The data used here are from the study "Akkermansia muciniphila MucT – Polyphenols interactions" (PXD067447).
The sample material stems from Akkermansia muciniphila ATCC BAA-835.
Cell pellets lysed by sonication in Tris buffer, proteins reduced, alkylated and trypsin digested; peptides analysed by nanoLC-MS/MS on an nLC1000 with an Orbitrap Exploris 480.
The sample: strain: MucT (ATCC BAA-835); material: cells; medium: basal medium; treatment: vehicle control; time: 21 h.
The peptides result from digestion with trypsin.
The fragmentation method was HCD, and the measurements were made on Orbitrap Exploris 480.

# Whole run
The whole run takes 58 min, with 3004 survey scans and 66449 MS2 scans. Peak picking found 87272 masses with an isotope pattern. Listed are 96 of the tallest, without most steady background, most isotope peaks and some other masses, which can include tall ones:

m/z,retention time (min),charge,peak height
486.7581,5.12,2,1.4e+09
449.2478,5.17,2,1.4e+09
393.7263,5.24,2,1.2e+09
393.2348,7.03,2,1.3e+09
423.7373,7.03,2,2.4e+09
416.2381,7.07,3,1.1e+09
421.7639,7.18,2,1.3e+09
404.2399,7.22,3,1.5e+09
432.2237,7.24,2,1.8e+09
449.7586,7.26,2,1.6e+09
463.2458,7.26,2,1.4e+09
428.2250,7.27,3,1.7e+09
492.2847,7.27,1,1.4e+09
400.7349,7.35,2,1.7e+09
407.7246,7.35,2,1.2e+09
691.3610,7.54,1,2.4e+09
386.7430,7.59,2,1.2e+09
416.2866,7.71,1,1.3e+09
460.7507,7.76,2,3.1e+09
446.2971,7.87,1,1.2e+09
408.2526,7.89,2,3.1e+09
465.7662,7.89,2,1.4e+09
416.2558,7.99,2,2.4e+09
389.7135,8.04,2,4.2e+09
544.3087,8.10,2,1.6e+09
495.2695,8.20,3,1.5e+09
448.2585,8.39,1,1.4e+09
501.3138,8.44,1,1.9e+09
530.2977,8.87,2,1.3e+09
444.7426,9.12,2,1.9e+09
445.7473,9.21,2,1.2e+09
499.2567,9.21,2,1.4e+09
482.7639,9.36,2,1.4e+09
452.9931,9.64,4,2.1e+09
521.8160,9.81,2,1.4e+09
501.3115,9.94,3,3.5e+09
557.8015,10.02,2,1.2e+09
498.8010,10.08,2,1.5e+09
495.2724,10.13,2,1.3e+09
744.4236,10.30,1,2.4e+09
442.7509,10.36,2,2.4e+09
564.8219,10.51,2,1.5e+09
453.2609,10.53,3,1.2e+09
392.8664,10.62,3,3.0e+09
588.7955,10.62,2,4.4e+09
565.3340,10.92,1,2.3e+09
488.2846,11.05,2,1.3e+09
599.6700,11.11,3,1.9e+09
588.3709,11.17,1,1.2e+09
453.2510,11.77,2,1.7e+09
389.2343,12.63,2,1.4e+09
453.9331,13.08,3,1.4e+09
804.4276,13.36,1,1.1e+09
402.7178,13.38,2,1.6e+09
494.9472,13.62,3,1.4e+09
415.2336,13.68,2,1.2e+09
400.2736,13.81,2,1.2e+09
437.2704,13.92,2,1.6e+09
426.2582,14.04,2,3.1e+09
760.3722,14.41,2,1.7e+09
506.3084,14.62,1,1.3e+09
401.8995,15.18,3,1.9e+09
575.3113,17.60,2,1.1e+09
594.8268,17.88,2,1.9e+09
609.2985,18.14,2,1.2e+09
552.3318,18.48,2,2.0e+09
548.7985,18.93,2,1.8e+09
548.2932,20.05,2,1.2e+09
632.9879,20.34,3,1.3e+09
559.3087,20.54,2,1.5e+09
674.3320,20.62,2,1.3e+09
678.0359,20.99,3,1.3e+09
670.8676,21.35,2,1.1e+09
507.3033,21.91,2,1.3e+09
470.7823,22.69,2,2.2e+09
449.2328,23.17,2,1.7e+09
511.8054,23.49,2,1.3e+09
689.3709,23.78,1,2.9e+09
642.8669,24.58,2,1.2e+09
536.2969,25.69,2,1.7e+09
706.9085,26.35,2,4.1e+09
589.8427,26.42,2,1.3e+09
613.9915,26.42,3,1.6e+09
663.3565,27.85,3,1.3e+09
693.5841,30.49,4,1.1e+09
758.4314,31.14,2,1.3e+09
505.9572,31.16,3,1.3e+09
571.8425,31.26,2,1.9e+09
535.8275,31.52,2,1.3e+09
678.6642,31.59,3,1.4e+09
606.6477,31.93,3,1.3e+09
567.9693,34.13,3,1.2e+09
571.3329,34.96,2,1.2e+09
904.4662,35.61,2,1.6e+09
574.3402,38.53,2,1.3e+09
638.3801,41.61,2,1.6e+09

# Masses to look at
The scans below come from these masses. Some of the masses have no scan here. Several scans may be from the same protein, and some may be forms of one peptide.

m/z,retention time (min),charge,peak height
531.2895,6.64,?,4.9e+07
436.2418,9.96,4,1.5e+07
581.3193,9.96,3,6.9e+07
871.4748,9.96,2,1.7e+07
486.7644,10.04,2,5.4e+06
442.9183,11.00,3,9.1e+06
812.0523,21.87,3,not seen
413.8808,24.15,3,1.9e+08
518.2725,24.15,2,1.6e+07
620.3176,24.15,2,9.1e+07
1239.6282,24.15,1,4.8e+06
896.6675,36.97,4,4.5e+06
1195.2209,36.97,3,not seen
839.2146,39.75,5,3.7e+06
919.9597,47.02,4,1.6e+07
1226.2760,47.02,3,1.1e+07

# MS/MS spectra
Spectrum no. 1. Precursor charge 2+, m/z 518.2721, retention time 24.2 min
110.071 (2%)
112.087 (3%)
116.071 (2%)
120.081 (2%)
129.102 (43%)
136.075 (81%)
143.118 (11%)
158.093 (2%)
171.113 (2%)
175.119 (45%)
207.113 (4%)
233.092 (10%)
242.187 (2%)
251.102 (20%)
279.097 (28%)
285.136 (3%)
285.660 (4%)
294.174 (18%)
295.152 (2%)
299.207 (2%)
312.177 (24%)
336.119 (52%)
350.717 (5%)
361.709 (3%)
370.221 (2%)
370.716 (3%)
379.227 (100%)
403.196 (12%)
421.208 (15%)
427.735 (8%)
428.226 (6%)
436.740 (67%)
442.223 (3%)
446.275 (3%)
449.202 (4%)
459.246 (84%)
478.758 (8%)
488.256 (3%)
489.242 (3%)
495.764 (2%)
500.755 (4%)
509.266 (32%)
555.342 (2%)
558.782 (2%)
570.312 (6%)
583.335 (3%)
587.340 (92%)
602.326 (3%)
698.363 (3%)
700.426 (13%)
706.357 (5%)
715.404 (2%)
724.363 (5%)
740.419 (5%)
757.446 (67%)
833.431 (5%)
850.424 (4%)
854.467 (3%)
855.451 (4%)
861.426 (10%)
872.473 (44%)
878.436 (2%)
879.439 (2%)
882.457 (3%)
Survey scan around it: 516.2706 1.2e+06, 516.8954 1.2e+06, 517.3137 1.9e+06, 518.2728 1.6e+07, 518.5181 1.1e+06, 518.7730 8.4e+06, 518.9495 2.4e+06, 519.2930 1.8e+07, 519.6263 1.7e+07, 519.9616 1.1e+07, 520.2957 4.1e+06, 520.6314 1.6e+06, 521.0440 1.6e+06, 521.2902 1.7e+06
What each peak is: 110.07 is immonium H, 112.09 is immonium R-NH3, 120.08 is immonium F, 136.08 is immonium Y, 143.12 is internal GL-CO, 158.09 is y1-NH3, 171.11 is internal GL, 175.12 is y1, 242.19 is internal LK, 251.10 is a2, 279.10 is b2, 285.14 is internal FH, 285.66 is y4-NH3(2+), 294.17 is y4(2+), 295.15 is y2-NH3, 299.21 is internal GLK, 312.18 is y2, 336.12 is b3, 350.72 is y5(2+), 370.72 is y6-NH3(2+), 379.23 is y6(2+), 421.21 is a4, 427.74 is y7-H2O(2+), 428.23 is y7-NH3(2+), 436.74 is y7(2+), 442.22 is y3-NH3, 446.28 is internal GLKF, 449.20 is b4, 459.25 is y3, 509.27 is prec-H2O(2+), 570.31 is y4-NH3, 587.34 is y4, 700.43 is y5, 706.36 is b6-H2O, 724.36 is b6, 740.42 is y6-NH3, 757.45 is y6, 833.43 is a7, 854.47 is y7-H2O, 855.45 is y7-NH3, 861.43 is b7, 872.47 is y7
Top candidate: YDGLKFHR, 0.99
Protein: Peptidyl-prolyl cis-trans isomerase (Amuc_1026, B2UQW7)

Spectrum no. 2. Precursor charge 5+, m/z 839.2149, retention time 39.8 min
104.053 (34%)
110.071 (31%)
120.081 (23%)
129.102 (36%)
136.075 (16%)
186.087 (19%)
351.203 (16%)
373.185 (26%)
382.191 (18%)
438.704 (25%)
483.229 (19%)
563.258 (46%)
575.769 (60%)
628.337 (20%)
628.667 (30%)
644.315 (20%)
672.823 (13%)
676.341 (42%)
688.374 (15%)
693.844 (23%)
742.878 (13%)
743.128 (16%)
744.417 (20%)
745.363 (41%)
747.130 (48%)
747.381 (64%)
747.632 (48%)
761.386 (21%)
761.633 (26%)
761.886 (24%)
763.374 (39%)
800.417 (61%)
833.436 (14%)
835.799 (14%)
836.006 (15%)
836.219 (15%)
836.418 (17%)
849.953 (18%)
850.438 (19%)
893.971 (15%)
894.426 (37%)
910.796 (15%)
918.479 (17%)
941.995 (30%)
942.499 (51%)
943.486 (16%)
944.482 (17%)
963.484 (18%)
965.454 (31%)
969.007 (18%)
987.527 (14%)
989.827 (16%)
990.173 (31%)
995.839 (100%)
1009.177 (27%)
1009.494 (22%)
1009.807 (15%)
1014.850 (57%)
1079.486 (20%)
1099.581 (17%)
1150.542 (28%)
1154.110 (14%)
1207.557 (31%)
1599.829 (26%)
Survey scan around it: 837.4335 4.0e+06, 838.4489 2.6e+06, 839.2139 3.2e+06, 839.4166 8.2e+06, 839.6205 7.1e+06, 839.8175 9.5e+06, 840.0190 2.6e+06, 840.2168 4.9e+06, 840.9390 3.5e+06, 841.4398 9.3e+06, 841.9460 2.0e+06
What each peak is: 104.05 is immonium M, 110.07 is immonium H, 120.08 is immonium F, 129.10 is y1-H2O, 186.09 is internal AN, 351.20 is y3, 373.19 is b8-H2O(2+), 382.19 is b8(2+), 438.70 is b9-H2O(2+), 483.23 is b10(2+), 563.26 is b6, 575.77 is b12(2+), 676.34 is b7, 688.37 is y6, 745.36 is b8-H2O, 763.37 is b8, 800.42 is y14(2+), 849.95 is y15(2+), 910.80 is y24(3+), 918.48 is y16(2+), 944.48 is y25(3+), 963.48 is y26(3+), 965.45 is b10, 969.01 is y17(2+), 995.84 is y27(3+), 1014.85 is y28(3+), 1079.49 is b11, 1150.54 is b12, 1207.56 is b13, 1599.83 is y14
Top candidate: HDGPGVLSMANAGPGTNGSQFFITHVPTDWLNGKHTVFGK, 0.90
Protein: Peptidyl-prolyl cis-trans isomerase (Amuc_1026, B2UQW7)

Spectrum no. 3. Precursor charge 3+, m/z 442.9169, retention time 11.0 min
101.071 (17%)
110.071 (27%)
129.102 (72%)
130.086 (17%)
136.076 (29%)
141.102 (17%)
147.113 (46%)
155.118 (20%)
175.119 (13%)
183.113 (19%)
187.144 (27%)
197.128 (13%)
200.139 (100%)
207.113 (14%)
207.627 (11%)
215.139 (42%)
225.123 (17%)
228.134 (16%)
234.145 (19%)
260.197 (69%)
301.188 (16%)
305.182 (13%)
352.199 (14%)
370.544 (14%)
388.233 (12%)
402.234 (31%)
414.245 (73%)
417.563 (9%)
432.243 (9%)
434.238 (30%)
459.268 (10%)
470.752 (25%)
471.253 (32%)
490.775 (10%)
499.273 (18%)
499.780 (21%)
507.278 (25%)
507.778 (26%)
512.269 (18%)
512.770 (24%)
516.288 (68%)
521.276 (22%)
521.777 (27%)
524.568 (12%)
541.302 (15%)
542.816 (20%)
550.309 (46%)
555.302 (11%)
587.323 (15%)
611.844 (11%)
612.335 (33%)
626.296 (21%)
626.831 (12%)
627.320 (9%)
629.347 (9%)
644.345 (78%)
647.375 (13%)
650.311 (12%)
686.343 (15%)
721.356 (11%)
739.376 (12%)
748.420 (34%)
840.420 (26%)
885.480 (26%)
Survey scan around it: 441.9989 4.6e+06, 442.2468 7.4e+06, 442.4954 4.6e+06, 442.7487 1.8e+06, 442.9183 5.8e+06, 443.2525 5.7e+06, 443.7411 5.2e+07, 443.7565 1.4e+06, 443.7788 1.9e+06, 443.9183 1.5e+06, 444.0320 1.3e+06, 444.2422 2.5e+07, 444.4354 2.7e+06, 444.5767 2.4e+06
What each peak is: 110.07 is immonium H, 129.10 is y1-H2O, 130.09 is y1-NH3, 147.11 is y1, 200.14 is a2, 228.13 is b2, 260.20 is y2, 301.19 is a3, 352.20 is internal TIH, 432.24 is y4, 434.24 is y8-H2O(2+), 490.78 is y9-H2O(2+), 499.78 is y9(2+), 541.30 is y10-H2O(2+), 550.31 is y10(2+), 647.38 is y6, 748.42 is y7, 885.48 is y8
Top candidate: NITIHTSKGDIK, 0.99
Protein: Peptidyl-prolyl cis-trans isomerase (Amuc_1026, B2UQW7)
Looks chimeric with: ELGAGAVNR (2+, m/z 443.74): 175.12 is y1, 388.23 is y3, 459.27 is y4, 516.29 is y5, 587.32 is y6, 644.35 is y7

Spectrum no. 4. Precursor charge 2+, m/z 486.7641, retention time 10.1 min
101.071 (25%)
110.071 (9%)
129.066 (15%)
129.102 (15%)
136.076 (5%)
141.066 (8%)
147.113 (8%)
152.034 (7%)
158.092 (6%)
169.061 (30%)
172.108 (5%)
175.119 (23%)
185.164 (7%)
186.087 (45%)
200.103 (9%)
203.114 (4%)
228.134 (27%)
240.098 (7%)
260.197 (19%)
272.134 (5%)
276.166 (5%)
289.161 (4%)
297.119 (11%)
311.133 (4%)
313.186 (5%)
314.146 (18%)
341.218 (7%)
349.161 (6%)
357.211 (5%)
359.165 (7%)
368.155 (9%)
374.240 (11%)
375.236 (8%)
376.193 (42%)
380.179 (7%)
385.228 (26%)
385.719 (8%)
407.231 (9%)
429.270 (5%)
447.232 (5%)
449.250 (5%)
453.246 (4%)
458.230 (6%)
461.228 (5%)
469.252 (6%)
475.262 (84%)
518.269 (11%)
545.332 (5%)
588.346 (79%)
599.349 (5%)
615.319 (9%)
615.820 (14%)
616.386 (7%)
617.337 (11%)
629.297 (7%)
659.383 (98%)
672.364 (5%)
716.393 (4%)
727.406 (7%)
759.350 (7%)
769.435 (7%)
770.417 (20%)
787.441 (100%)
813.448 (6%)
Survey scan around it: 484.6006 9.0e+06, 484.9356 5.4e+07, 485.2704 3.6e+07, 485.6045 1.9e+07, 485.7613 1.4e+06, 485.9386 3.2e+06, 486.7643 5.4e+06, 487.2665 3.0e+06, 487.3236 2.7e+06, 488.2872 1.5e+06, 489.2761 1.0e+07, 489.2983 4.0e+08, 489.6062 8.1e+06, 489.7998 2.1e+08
What each peak is: 101.07 is a2, 129.07 is b2, 158.09 is a3, 175.12 is y1, 186.09 is b3, 228.13 is internal GGL, 341.22 is internal GLVA, 447.23 is y4, 518.27 is y5, 617.34 is y6, 769.44 is y8-H2O, 770.42 is y8-NH3, 787.44 is y8
Top candidate: AGGGLVAGQSR, 0.99
Protein: YD repeat protein (Amuc_1143, B2UR84)

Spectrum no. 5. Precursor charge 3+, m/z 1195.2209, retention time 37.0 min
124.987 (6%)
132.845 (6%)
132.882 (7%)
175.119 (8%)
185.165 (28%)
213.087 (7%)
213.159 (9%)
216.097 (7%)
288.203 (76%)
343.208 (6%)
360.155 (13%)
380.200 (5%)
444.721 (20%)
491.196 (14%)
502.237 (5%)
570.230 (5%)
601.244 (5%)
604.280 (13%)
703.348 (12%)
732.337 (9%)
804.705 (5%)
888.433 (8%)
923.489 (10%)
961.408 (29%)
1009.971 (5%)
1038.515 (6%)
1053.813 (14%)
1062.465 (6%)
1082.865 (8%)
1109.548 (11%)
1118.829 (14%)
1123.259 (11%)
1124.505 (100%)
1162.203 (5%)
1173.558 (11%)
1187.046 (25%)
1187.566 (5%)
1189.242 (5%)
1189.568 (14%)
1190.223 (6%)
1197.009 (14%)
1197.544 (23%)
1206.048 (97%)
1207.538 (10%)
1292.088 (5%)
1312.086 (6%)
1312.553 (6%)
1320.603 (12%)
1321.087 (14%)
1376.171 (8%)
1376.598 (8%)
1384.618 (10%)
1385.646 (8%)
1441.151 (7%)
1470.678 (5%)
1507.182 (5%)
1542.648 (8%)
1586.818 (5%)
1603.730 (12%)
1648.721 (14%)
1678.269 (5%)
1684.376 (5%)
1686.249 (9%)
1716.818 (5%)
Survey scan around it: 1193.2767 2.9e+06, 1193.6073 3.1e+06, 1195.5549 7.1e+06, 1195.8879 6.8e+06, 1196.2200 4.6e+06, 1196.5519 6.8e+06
What each peak is: 175.12 is y1, 185.17 is a2, 213.09 is internal PD, 213.16 is b2, 216.10 is internal GTG, 288.20 is y2, 360.16 is internal PDF, 380.20 is y6(2+), 444.72 is y7(2+), 491.20 is internal PDFM, 502.24 is y8(2+), 604.28 is internal PDFMI, 703.35 is b6, 732.34 is internal PDFMIQ, 888.43 is y7, 1124.51 is y31(3+), 1162.20 is y32(3+), 1173.56 is b11, 1197.54 is y22-NH3(2+), 1206.05 is y22(2+), 1384.62 is y26(2+), 1441.15 is y27(2+), 1648.72 is b31(2+), 1686.25 is y31(2+)
Top candidate: VIPDFMIQGGDPTGTGMGGPGYRFEDECRPDLR, 0.90
Protein: Peptidyl-prolyl cis-trans isomerase (Amuc_1026, B2UQW7)

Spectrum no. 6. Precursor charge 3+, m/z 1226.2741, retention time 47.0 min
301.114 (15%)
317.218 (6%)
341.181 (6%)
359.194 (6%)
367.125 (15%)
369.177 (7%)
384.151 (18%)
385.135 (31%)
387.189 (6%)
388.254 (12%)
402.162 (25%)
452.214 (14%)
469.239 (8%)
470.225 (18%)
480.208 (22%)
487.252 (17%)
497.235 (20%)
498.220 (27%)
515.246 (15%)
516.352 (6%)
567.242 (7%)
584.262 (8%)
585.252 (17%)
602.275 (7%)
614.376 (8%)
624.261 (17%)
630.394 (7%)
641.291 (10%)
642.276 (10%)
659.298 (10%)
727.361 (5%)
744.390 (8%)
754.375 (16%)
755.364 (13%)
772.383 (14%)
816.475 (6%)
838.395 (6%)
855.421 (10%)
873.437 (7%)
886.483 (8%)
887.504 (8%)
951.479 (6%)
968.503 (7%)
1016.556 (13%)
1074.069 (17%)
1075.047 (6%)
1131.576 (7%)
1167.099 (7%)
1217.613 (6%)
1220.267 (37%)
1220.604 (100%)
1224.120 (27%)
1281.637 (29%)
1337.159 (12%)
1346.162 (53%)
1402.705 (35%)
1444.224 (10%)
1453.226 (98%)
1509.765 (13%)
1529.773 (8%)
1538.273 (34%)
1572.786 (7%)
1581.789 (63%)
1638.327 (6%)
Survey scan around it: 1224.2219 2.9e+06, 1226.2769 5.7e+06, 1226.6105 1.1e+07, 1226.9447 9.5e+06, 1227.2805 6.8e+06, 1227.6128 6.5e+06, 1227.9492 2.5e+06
What each peak is: 301.11 is b3, 317.22 is y3, 359.19 is internal TISG, 384.15 is b4-H2O, 385.14 is b4-NH3, 387.19 is internal GDTI, 388.25 is y4, 402.16 is b4, 487.25 is a5, 497.24 is b5-H2O, 498.22 is b5-NH3, 515.25 is b5, 516.35 is y5, 584.26 is b6-H2O, 585.25 is b6-NH3, 602.28 is b6, 614.38 is y11(2+), 630.39 is y6, 641.29 is b7-H2O, 642.28 is b7-NH3, 659.30 is b7, 744.39 is a8, 754.38 is b8-H2O, 755.36 is b8-NH3, 772.38 is b8, 816.48 is y7, 855.42 is b9-H2O, 873.44 is b9, 886.48 is y16(2+), 887.50 is y8, 968.50 is b10-H2O, 1016.56 is y18(2+), 1074.07 is y19(2+), 1131.58 is y20(2+), 1167.10 is y21(2+), 1220.27 is prec-H2O(3+), 1220.60 is prec-NH3(3+), 1224.12 is y22(2+), 1281.64 is y23(2+), 1337.16 is y24-H2O(2+), 1346.16 is y24(2+), 1402.71 is y25(2+), 1444.22 is y26-H2O(2+), 1453.23 is y26(2+), 1509.77 is y27(2+), 1529.77 is y28-NH3(2+), 1538.27 is y28(2+), 1572.79 is y29-H2O(2+), 1581.79 is y29(2+), 1638.33 is y30(2+)
Top candidate: QGDTISGITIEDNADDLFTEQADRIAAWNKALGK, 0.99
Protein: Peptidyl-prolyl cis-trans isomerase (Amuc_1026, B2UQW7)

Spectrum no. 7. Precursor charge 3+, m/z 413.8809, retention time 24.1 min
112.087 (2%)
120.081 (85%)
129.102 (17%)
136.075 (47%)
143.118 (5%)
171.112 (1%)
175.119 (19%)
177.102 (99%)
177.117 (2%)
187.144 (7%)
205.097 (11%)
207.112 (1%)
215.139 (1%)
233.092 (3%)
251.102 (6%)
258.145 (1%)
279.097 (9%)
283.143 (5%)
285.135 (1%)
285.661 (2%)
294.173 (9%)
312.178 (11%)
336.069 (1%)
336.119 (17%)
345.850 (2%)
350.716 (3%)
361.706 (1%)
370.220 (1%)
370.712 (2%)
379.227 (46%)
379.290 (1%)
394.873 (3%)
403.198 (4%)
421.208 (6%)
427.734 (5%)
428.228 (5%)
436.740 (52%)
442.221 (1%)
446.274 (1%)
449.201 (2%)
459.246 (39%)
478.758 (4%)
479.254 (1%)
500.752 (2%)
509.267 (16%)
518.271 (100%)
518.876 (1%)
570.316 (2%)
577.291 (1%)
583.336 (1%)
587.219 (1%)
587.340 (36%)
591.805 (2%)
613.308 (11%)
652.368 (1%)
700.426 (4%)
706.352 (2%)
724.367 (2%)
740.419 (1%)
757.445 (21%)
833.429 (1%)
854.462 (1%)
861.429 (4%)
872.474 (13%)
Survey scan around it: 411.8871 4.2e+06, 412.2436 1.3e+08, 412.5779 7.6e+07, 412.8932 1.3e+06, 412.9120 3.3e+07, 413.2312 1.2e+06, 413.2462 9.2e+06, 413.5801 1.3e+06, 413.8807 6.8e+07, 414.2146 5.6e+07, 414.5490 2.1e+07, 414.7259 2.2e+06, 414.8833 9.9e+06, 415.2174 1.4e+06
Against scan 1, this peptide measures about 204.09 Da heavier. The two peak together, so the shorter may have broken off the longer in the ion source. The peaks in common include scan 1's y4, y4(2+), y5, y5(2+), y6, y6(2+), y7 and y7(2+).
What each peak is: 112.09 is immonium R-NH3, 120.08 is immonium F, 136.08 is immonium Y, 143.12 is internal GL-CO, 171.11 is internal GL, 175.12 is y1, 177.10 is a2, 205.10 is b2, 251.10 is internal YD-CO, 279.10 is internal YD, 285.14 is internal FH, 285.66 is y4-NH3(2+), 294.17 is y4(2+), 312.18 is y2, 336.12 is internal YDG, 345.85 is y8(3+), 350.72 is y5(2+), 370.71 is y6-NH3(2+), 379.23 is y6(2+), 394.87 is y9(3+), 427.73 is y7-H2O(2+), 428.23 is y7-NH3(2+), 436.74 is y7(2+), 442.22 is y3-NH3, 446.27 is internal GLKF, 449.20 is internal YDGL, 459.25 is y3, 509.27 is y8-H2O(2+), 518.27 is y8(2+), 570.32 is y4-NH3, 587.34 is y4, 591.81 is y9(2+), 700.43 is y5, 740.42 is y6-NH3, 757.45 is y6, 854.46 is y7-H2O, 872.47 is y7
Top candidate: GFYDGLKFHR, 0.99
Protein: Peptidyl-prolyl cis-trans isomerase (Amuc_1026, B2UQW7)

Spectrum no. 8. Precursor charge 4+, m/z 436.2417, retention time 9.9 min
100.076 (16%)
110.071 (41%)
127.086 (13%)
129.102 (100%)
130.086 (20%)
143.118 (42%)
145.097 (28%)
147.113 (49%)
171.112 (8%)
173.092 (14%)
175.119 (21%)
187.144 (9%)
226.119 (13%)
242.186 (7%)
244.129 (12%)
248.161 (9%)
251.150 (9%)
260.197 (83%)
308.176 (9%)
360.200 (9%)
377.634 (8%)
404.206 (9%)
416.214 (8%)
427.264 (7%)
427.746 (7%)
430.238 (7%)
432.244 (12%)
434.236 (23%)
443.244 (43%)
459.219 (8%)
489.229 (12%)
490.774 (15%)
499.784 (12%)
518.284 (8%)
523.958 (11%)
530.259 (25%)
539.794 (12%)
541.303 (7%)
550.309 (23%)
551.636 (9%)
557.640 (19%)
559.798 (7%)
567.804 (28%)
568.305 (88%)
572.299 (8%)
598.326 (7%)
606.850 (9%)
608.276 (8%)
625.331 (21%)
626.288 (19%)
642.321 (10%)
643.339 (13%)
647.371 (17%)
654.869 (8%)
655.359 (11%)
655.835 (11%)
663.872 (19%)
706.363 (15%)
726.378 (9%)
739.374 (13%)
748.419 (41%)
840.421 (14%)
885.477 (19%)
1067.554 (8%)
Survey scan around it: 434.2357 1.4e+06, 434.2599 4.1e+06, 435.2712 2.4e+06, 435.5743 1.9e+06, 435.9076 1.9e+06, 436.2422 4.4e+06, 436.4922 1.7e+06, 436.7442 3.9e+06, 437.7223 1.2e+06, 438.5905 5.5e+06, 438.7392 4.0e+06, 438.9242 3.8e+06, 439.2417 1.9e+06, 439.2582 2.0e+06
Against scan 3, this peptide measures about 415.21 Da heavier. The peaks in common include scan 3's y1, y2, y4, y6, y7, y8, y9(2+) and y10(2+). Shifted by that mass: that scan's b2 to 643.34 (b6 here).
What each peak is: 110.07 is immonium H, 129.10 is y1-H2O, 130.09 is y1-NH3, 145.10 is a2, 147.11 is y1, 173.09 is b2, 242.19 is y2-H2O, 244.13 is internal DK, 251.15 is internal IH, 260.20 is y2, 416.21 is b4, 432.24 is y4, 434.24 is y8-H2O(2+), 443.24 is y8(2+), 459.22 is internal TDKN, 490.77 is y9-H2O(2+), 499.78 is y9(2+), 523.96 is y14(3+), 530.26 is b5, 541.30 is y10-H2O(2+), 550.31 is y10(2+), 557.64 is y15(3+), 606.85 is y11(2+), 625.33 is b6-H2O, 643.34 is b6, 647.37 is y6, 654.87 is y12-H2O(2+), 655.36 is y12-NH3(2+), 663.87 is y12(2+), 726.38 is b7-H2O, 748.42 is y7, 885.48 is y8
Top candidate: ATDKNITIHTSKGDIK, 0.99
Protein: Peptidyl-prolyl cis-trans isomerase (Amuc_1026, B2UQW7)

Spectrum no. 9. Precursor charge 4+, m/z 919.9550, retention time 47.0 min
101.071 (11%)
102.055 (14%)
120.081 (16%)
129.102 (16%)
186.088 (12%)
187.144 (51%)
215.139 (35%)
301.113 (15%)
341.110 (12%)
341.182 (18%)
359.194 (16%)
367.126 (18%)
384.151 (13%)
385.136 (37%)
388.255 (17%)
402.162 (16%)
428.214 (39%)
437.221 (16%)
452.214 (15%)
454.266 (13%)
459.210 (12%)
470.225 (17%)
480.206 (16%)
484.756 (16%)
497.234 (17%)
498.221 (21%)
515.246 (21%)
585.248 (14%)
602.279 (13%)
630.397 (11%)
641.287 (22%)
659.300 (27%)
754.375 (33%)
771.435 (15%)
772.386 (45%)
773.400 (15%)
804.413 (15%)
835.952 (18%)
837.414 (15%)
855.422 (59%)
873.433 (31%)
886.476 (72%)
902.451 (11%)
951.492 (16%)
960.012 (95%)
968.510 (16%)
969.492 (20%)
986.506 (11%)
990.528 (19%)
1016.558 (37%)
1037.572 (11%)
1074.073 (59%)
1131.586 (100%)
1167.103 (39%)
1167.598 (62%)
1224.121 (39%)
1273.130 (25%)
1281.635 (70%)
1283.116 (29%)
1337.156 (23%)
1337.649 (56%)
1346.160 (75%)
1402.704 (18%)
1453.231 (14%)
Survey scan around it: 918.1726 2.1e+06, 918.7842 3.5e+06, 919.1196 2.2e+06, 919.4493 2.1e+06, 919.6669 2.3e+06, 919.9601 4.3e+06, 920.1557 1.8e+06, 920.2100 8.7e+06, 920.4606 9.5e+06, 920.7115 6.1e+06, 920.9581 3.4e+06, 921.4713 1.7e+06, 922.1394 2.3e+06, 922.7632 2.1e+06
The same neutral mass as scan 6, at another charge and at about the same time. Recurring here: that scan's y19(2+), y20(2+), y21(2+), y22(2+), y23(2+), y24(2+), y25(2+) and y26(2+).
What each peak is: 101.07 is a1, 102.06 is immonium E, 120.08 is immonium F, 129.10 is y1-H2O, 186.09 is b2, 187.14 is internal TI-CO, 215.14 is internal TI, 301.11 is b3, 359.19 is internal TISG, 384.15 is b4-H2O, 385.14 is b4-NH3, 388.26 is y4, 402.16 is b4, 459.21 is internal TIED, 497.23 is b5-H2O, 498.22 is b5-NH3, 515.25 is b5, 585.25 is b6-NH3, 602.28 is b6, 630.40 is y6, 641.29 is b7-H2O, 659.30 is b7, 754.38 is b8-H2O, 771.44 is y14(2+), 772.39 is b8, 835.95 is y15(2+), 855.42 is b9-H2O, 873.43 is b9, 886.48 is y16(2+), 951.49 is y17-NH3(2+), 960.01 is y17(2+), 968.51 is b10-H2O, 969.49 is b10-NH3, 986.51 is b10, 1016.56 is y18(2+), 1074.07 is y19(2+), 1131.59 is y20(2+), 1167.10 is y21(2+), 1167.60 is y21(2+) 13C, 1224.12 is y22(2+), 1273.13 is y23-NH3(2+), 1281.64 is y23(2+), 1337.16 is y24-H2O(2+), 1337.65 is y24-NH3(2+), 1346.16 is y24(2+), 1402.70 is y25(2+), 1453.23 is y26(2+)
Top candidate: QGDTISGITIEDNADDLFTEQADRIAAWNKALGK, 0.99
Protein: Peptidyl-prolyl cis-trans isomerase (Amuc_1026, B2UQW7)

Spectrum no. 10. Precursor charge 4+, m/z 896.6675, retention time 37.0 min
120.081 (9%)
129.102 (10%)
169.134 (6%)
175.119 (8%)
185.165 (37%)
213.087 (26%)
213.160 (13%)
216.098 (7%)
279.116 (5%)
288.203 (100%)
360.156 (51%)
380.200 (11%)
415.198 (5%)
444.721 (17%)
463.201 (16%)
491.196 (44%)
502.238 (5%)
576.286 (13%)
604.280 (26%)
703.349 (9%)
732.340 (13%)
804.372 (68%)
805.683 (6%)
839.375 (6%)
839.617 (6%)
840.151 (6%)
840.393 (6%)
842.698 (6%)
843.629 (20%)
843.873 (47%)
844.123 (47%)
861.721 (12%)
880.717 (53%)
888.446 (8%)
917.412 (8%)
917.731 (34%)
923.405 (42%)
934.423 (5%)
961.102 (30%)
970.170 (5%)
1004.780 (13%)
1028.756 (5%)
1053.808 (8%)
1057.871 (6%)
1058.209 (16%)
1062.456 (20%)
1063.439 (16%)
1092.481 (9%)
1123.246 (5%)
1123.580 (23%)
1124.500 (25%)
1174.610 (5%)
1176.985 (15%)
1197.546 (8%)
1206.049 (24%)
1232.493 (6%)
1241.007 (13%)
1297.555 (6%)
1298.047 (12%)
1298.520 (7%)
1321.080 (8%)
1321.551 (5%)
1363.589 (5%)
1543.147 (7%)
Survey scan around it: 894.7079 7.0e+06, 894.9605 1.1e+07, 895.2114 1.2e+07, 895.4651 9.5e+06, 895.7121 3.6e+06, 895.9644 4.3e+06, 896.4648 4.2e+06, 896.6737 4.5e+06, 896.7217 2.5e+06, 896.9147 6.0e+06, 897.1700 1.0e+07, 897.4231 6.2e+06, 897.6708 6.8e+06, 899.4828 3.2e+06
The same neutral mass as scan 5, in a different charge state and at about the same time. Recurring here: scan 5's y1, y2, y6(2+), y7, y7(2+), y8(2+), y22(2+) and y31(3+).
What each peak is: 120.08 is immonium F, 175.12 is y1, 185.17 is a2, 213.09 is internal PD, 213.16 is b2, 216.10 is internal GTG, 279.12 is internal FM, 288.20 is y2, 360.16 is internal PDF, 380.20 is y6(2+), 444.72 is y7(2+), 491.20 is internal PDFM, 502.24 is y8(2+), 604.28 is internal PDFMI, 703.35 is b6, 732.34 is internal PDFMIQ, 804.37 is y22(3+), 842.70 is y23(3+), 843.63 is y31(4+), 843.87 is y31(4+) 13C, 844.12 is y31(4+) 13C2, 861.72 is y24(3+), 880.72 is y25(3+), 888.45 is y7, 923.41 is y26(3+), 961.10 is y27(3+), 1004.78 is y28(3+), 1053.81 is y29(3+), 1124.50 is y31(3+), 1197.55 is y22-NH3(2+), 1206.05 is y22(2+)
Top candidate: VIPDFMIQGGDPTGTGMGGPGYRFEDECRPDLR, 0.90
Protein: Peptidyl-prolyl cis-trans isomerase (Amuc_1026, B2UQW7)

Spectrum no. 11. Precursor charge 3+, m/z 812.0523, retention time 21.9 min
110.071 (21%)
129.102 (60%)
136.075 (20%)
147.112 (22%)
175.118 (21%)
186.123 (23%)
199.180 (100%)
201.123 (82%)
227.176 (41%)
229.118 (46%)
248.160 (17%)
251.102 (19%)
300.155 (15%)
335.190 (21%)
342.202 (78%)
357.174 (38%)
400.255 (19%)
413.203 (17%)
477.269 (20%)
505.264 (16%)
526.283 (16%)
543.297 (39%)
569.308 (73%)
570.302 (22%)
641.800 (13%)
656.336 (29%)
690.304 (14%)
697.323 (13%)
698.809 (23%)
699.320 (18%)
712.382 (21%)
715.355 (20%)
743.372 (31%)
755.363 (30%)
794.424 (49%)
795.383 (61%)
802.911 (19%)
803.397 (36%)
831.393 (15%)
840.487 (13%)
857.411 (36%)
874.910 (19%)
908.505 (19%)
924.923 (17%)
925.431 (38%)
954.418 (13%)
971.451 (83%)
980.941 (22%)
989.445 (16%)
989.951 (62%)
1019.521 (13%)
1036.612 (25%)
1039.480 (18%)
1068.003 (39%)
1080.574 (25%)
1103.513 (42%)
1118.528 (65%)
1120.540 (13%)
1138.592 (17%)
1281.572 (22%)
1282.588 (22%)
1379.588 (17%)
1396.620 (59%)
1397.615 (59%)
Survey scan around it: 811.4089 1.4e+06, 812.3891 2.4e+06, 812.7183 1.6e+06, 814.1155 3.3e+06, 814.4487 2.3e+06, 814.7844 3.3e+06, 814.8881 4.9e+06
What each peak is: 110.07 is immonium H, 129.10 is y1-H2O, 136.08 is immonium Y, 147.11 is y1, 201.12 is a2, 229.12 is b2, 300.16 is b3, 357.17 is b4, 755.36 is b8-H2O, 924.92 is y17(2+), 925.43 is y17(2+) 13C, 980.94 is y18-NH3(2+), 989.45 is y18(2+), 989.95 is y18(2+) 13C, 1019.52 is y10
Top candidate: DIAGVETSYDYEAAAEHGAAHKK isolated at M+1, 0.90
Protein: YD repeat protein (Amuc_1143, B2UR84)

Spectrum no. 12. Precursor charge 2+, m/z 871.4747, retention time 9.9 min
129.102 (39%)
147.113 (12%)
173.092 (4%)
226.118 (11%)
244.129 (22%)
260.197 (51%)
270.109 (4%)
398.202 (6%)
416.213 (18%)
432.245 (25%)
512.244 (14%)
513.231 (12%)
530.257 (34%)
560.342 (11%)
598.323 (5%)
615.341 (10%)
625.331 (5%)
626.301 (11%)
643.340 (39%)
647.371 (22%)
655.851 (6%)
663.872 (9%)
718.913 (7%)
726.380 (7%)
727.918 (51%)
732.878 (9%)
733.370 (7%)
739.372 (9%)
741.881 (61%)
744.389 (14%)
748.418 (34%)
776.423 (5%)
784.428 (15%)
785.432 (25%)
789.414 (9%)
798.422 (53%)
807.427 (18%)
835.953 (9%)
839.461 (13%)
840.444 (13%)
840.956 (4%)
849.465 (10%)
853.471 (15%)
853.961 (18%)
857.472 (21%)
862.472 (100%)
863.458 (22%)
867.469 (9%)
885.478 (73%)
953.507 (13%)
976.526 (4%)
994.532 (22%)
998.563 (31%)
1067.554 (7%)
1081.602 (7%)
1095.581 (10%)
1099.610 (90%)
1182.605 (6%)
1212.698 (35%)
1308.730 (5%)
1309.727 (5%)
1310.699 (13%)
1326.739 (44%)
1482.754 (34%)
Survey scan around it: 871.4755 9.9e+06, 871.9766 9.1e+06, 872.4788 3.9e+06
Same neutral mass as scan 8, at another charge and at about the same time. Recurring here: scan 8's b6, y1, y2, y4, y6, y7, y8 and y12(2+).
What each peak is: 129.10 is y1-H2O, 147.11 is y1, 173.09 is b2, 244.13 is internal DK, 260.20 is y2, 270.11 is b3-H2O, 398.20 is b4-H2O, 416.21 is b4, 432.25 is y4, 512.24 is b5-H2O, 513.23 is b5-NH3, 530.26 is b5, 560.34 is y5, 615.34 is a6, 625.33 is b6-H2O, 643.34 is b6, 647.37 is y6, 655.85 is b12(2+), 663.87 is y12(2+), 718.91 is y13-H2O(2+), 726.38 is b7-H2O, 727.92 is y13(2+), 732.88 is b14-H2O(2+), 733.37 is b14-NH3(2+), 741.88 is b14(2+), 744.39 is b7, 748.42 is y7, 776.42 is y14-H2O(2+), 785.43 is y14(2+), 789.41 is b15-H2O(2+), 798.42 is b15(2+), 835.95 is y15(2+), 839.46 is b8-H2O, 840.44 is b8-NH3, 857.47 is b8, 862.47 is prec-H2O(2+), 867.47 is y8-H2O, 885.48 is y8, 976.53 is b9-H2O, 994.53 is b9, 998.56 is y9, 1081.60 is y10-H2O, 1095.58 is b10, 1099.61 is y10, 1182.61 is b11, 1212.70 is y11, 1308.73 is y12-H2O, 1309.73 is y12-H2O 13C, 1310.70 is b12, 1326.74 is y12, 1482.75 is b14
Top candidate: ATDKNITIHTSKGDIK, 0.99
Protein: Peptidyl-prolyl cis-trans isomerase (Amuc_1026, B2UQW7)

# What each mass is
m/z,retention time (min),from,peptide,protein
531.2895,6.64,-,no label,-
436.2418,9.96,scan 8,ATDKNITIHTSKGDIK,Peptidyl-prolyl cis-trans isomerase (B2UQW7)
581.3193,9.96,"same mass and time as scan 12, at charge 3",ATDKNITIHTSKGDIK,Peptidyl-prolyl cis-trans isomerase (B2UQW7)
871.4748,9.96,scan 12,ATDKNITIHTSKGDIK,Peptidyl-prolyl cis-trans isomerase (B2UQW7)
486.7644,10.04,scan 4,AGGGLVAGQSR,YD repeat protein (B2UR84)
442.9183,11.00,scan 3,NITIHTSKGDIK,Peptidyl-prolyl cis-trans isomerase (B2UQW7)
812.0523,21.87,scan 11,DIAGVETSYDYEAAAEHGAAHKK isolated at M+1,YD repeat protein (B2UR84)
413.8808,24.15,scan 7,GFYDGLKFHR,Peptidyl-prolyl cis-trans isomerase (B2UQW7)
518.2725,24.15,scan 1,YDGLKFHR,Peptidyl-prolyl cis-trans isomerase (B2UQW7)
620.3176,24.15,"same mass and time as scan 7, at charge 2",GFYDGLKFHR,Peptidyl-prolyl cis-trans isomerase (B2UQW7)
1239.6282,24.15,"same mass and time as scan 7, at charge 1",GFYDGLKFHR,Peptidyl-prolyl cis-trans isomerase (B2UQW7)
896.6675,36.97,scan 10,VIPDFMIQGGDPTGTGMGGPGYRFEDECRPDLR,Peptidyl-prolyl cis-trans isomerase (B2UQW7)
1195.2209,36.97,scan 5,VIPDFMIQGGDPTGTGMGGPGYRFEDECRPDLR,Peptidyl-prolyl cis-trans isomerase (B2UQW7)
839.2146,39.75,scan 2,HDGPGVLSMANAGPGTNGSQFFITHVPTDWLNGKHTVFGK,Peptidyl-prolyl cis-trans isomerase (B2UQW7)
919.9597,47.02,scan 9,QGDTISGITIEDNADDLFTEQADRIAAWNKALGK,Peptidyl-prolyl cis-trans isomerase (B2UQW7)
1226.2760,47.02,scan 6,QGDTISGITIEDNADDLFTEQADRIAAWNKALGK,Peptidyl-prolyl cis-trans isomerase (B2UQW7)

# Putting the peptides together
- Scans 1, 2, 3, 5, 6, 7, 8, 9, 10 and 12: 7 peptides of Peptidyl-prolyl cis-trans isomerase (Amuc_1026, B2UQW7). These scans cover residues 2-17, 39-121 and 134-167 of its 167 residues.
- Scans 4 and 11: 2 peptides of YD repeat protein (Amuc_1143, B2UR84). These scans cover residues 687-709 and 715-725 of its 1991 residues.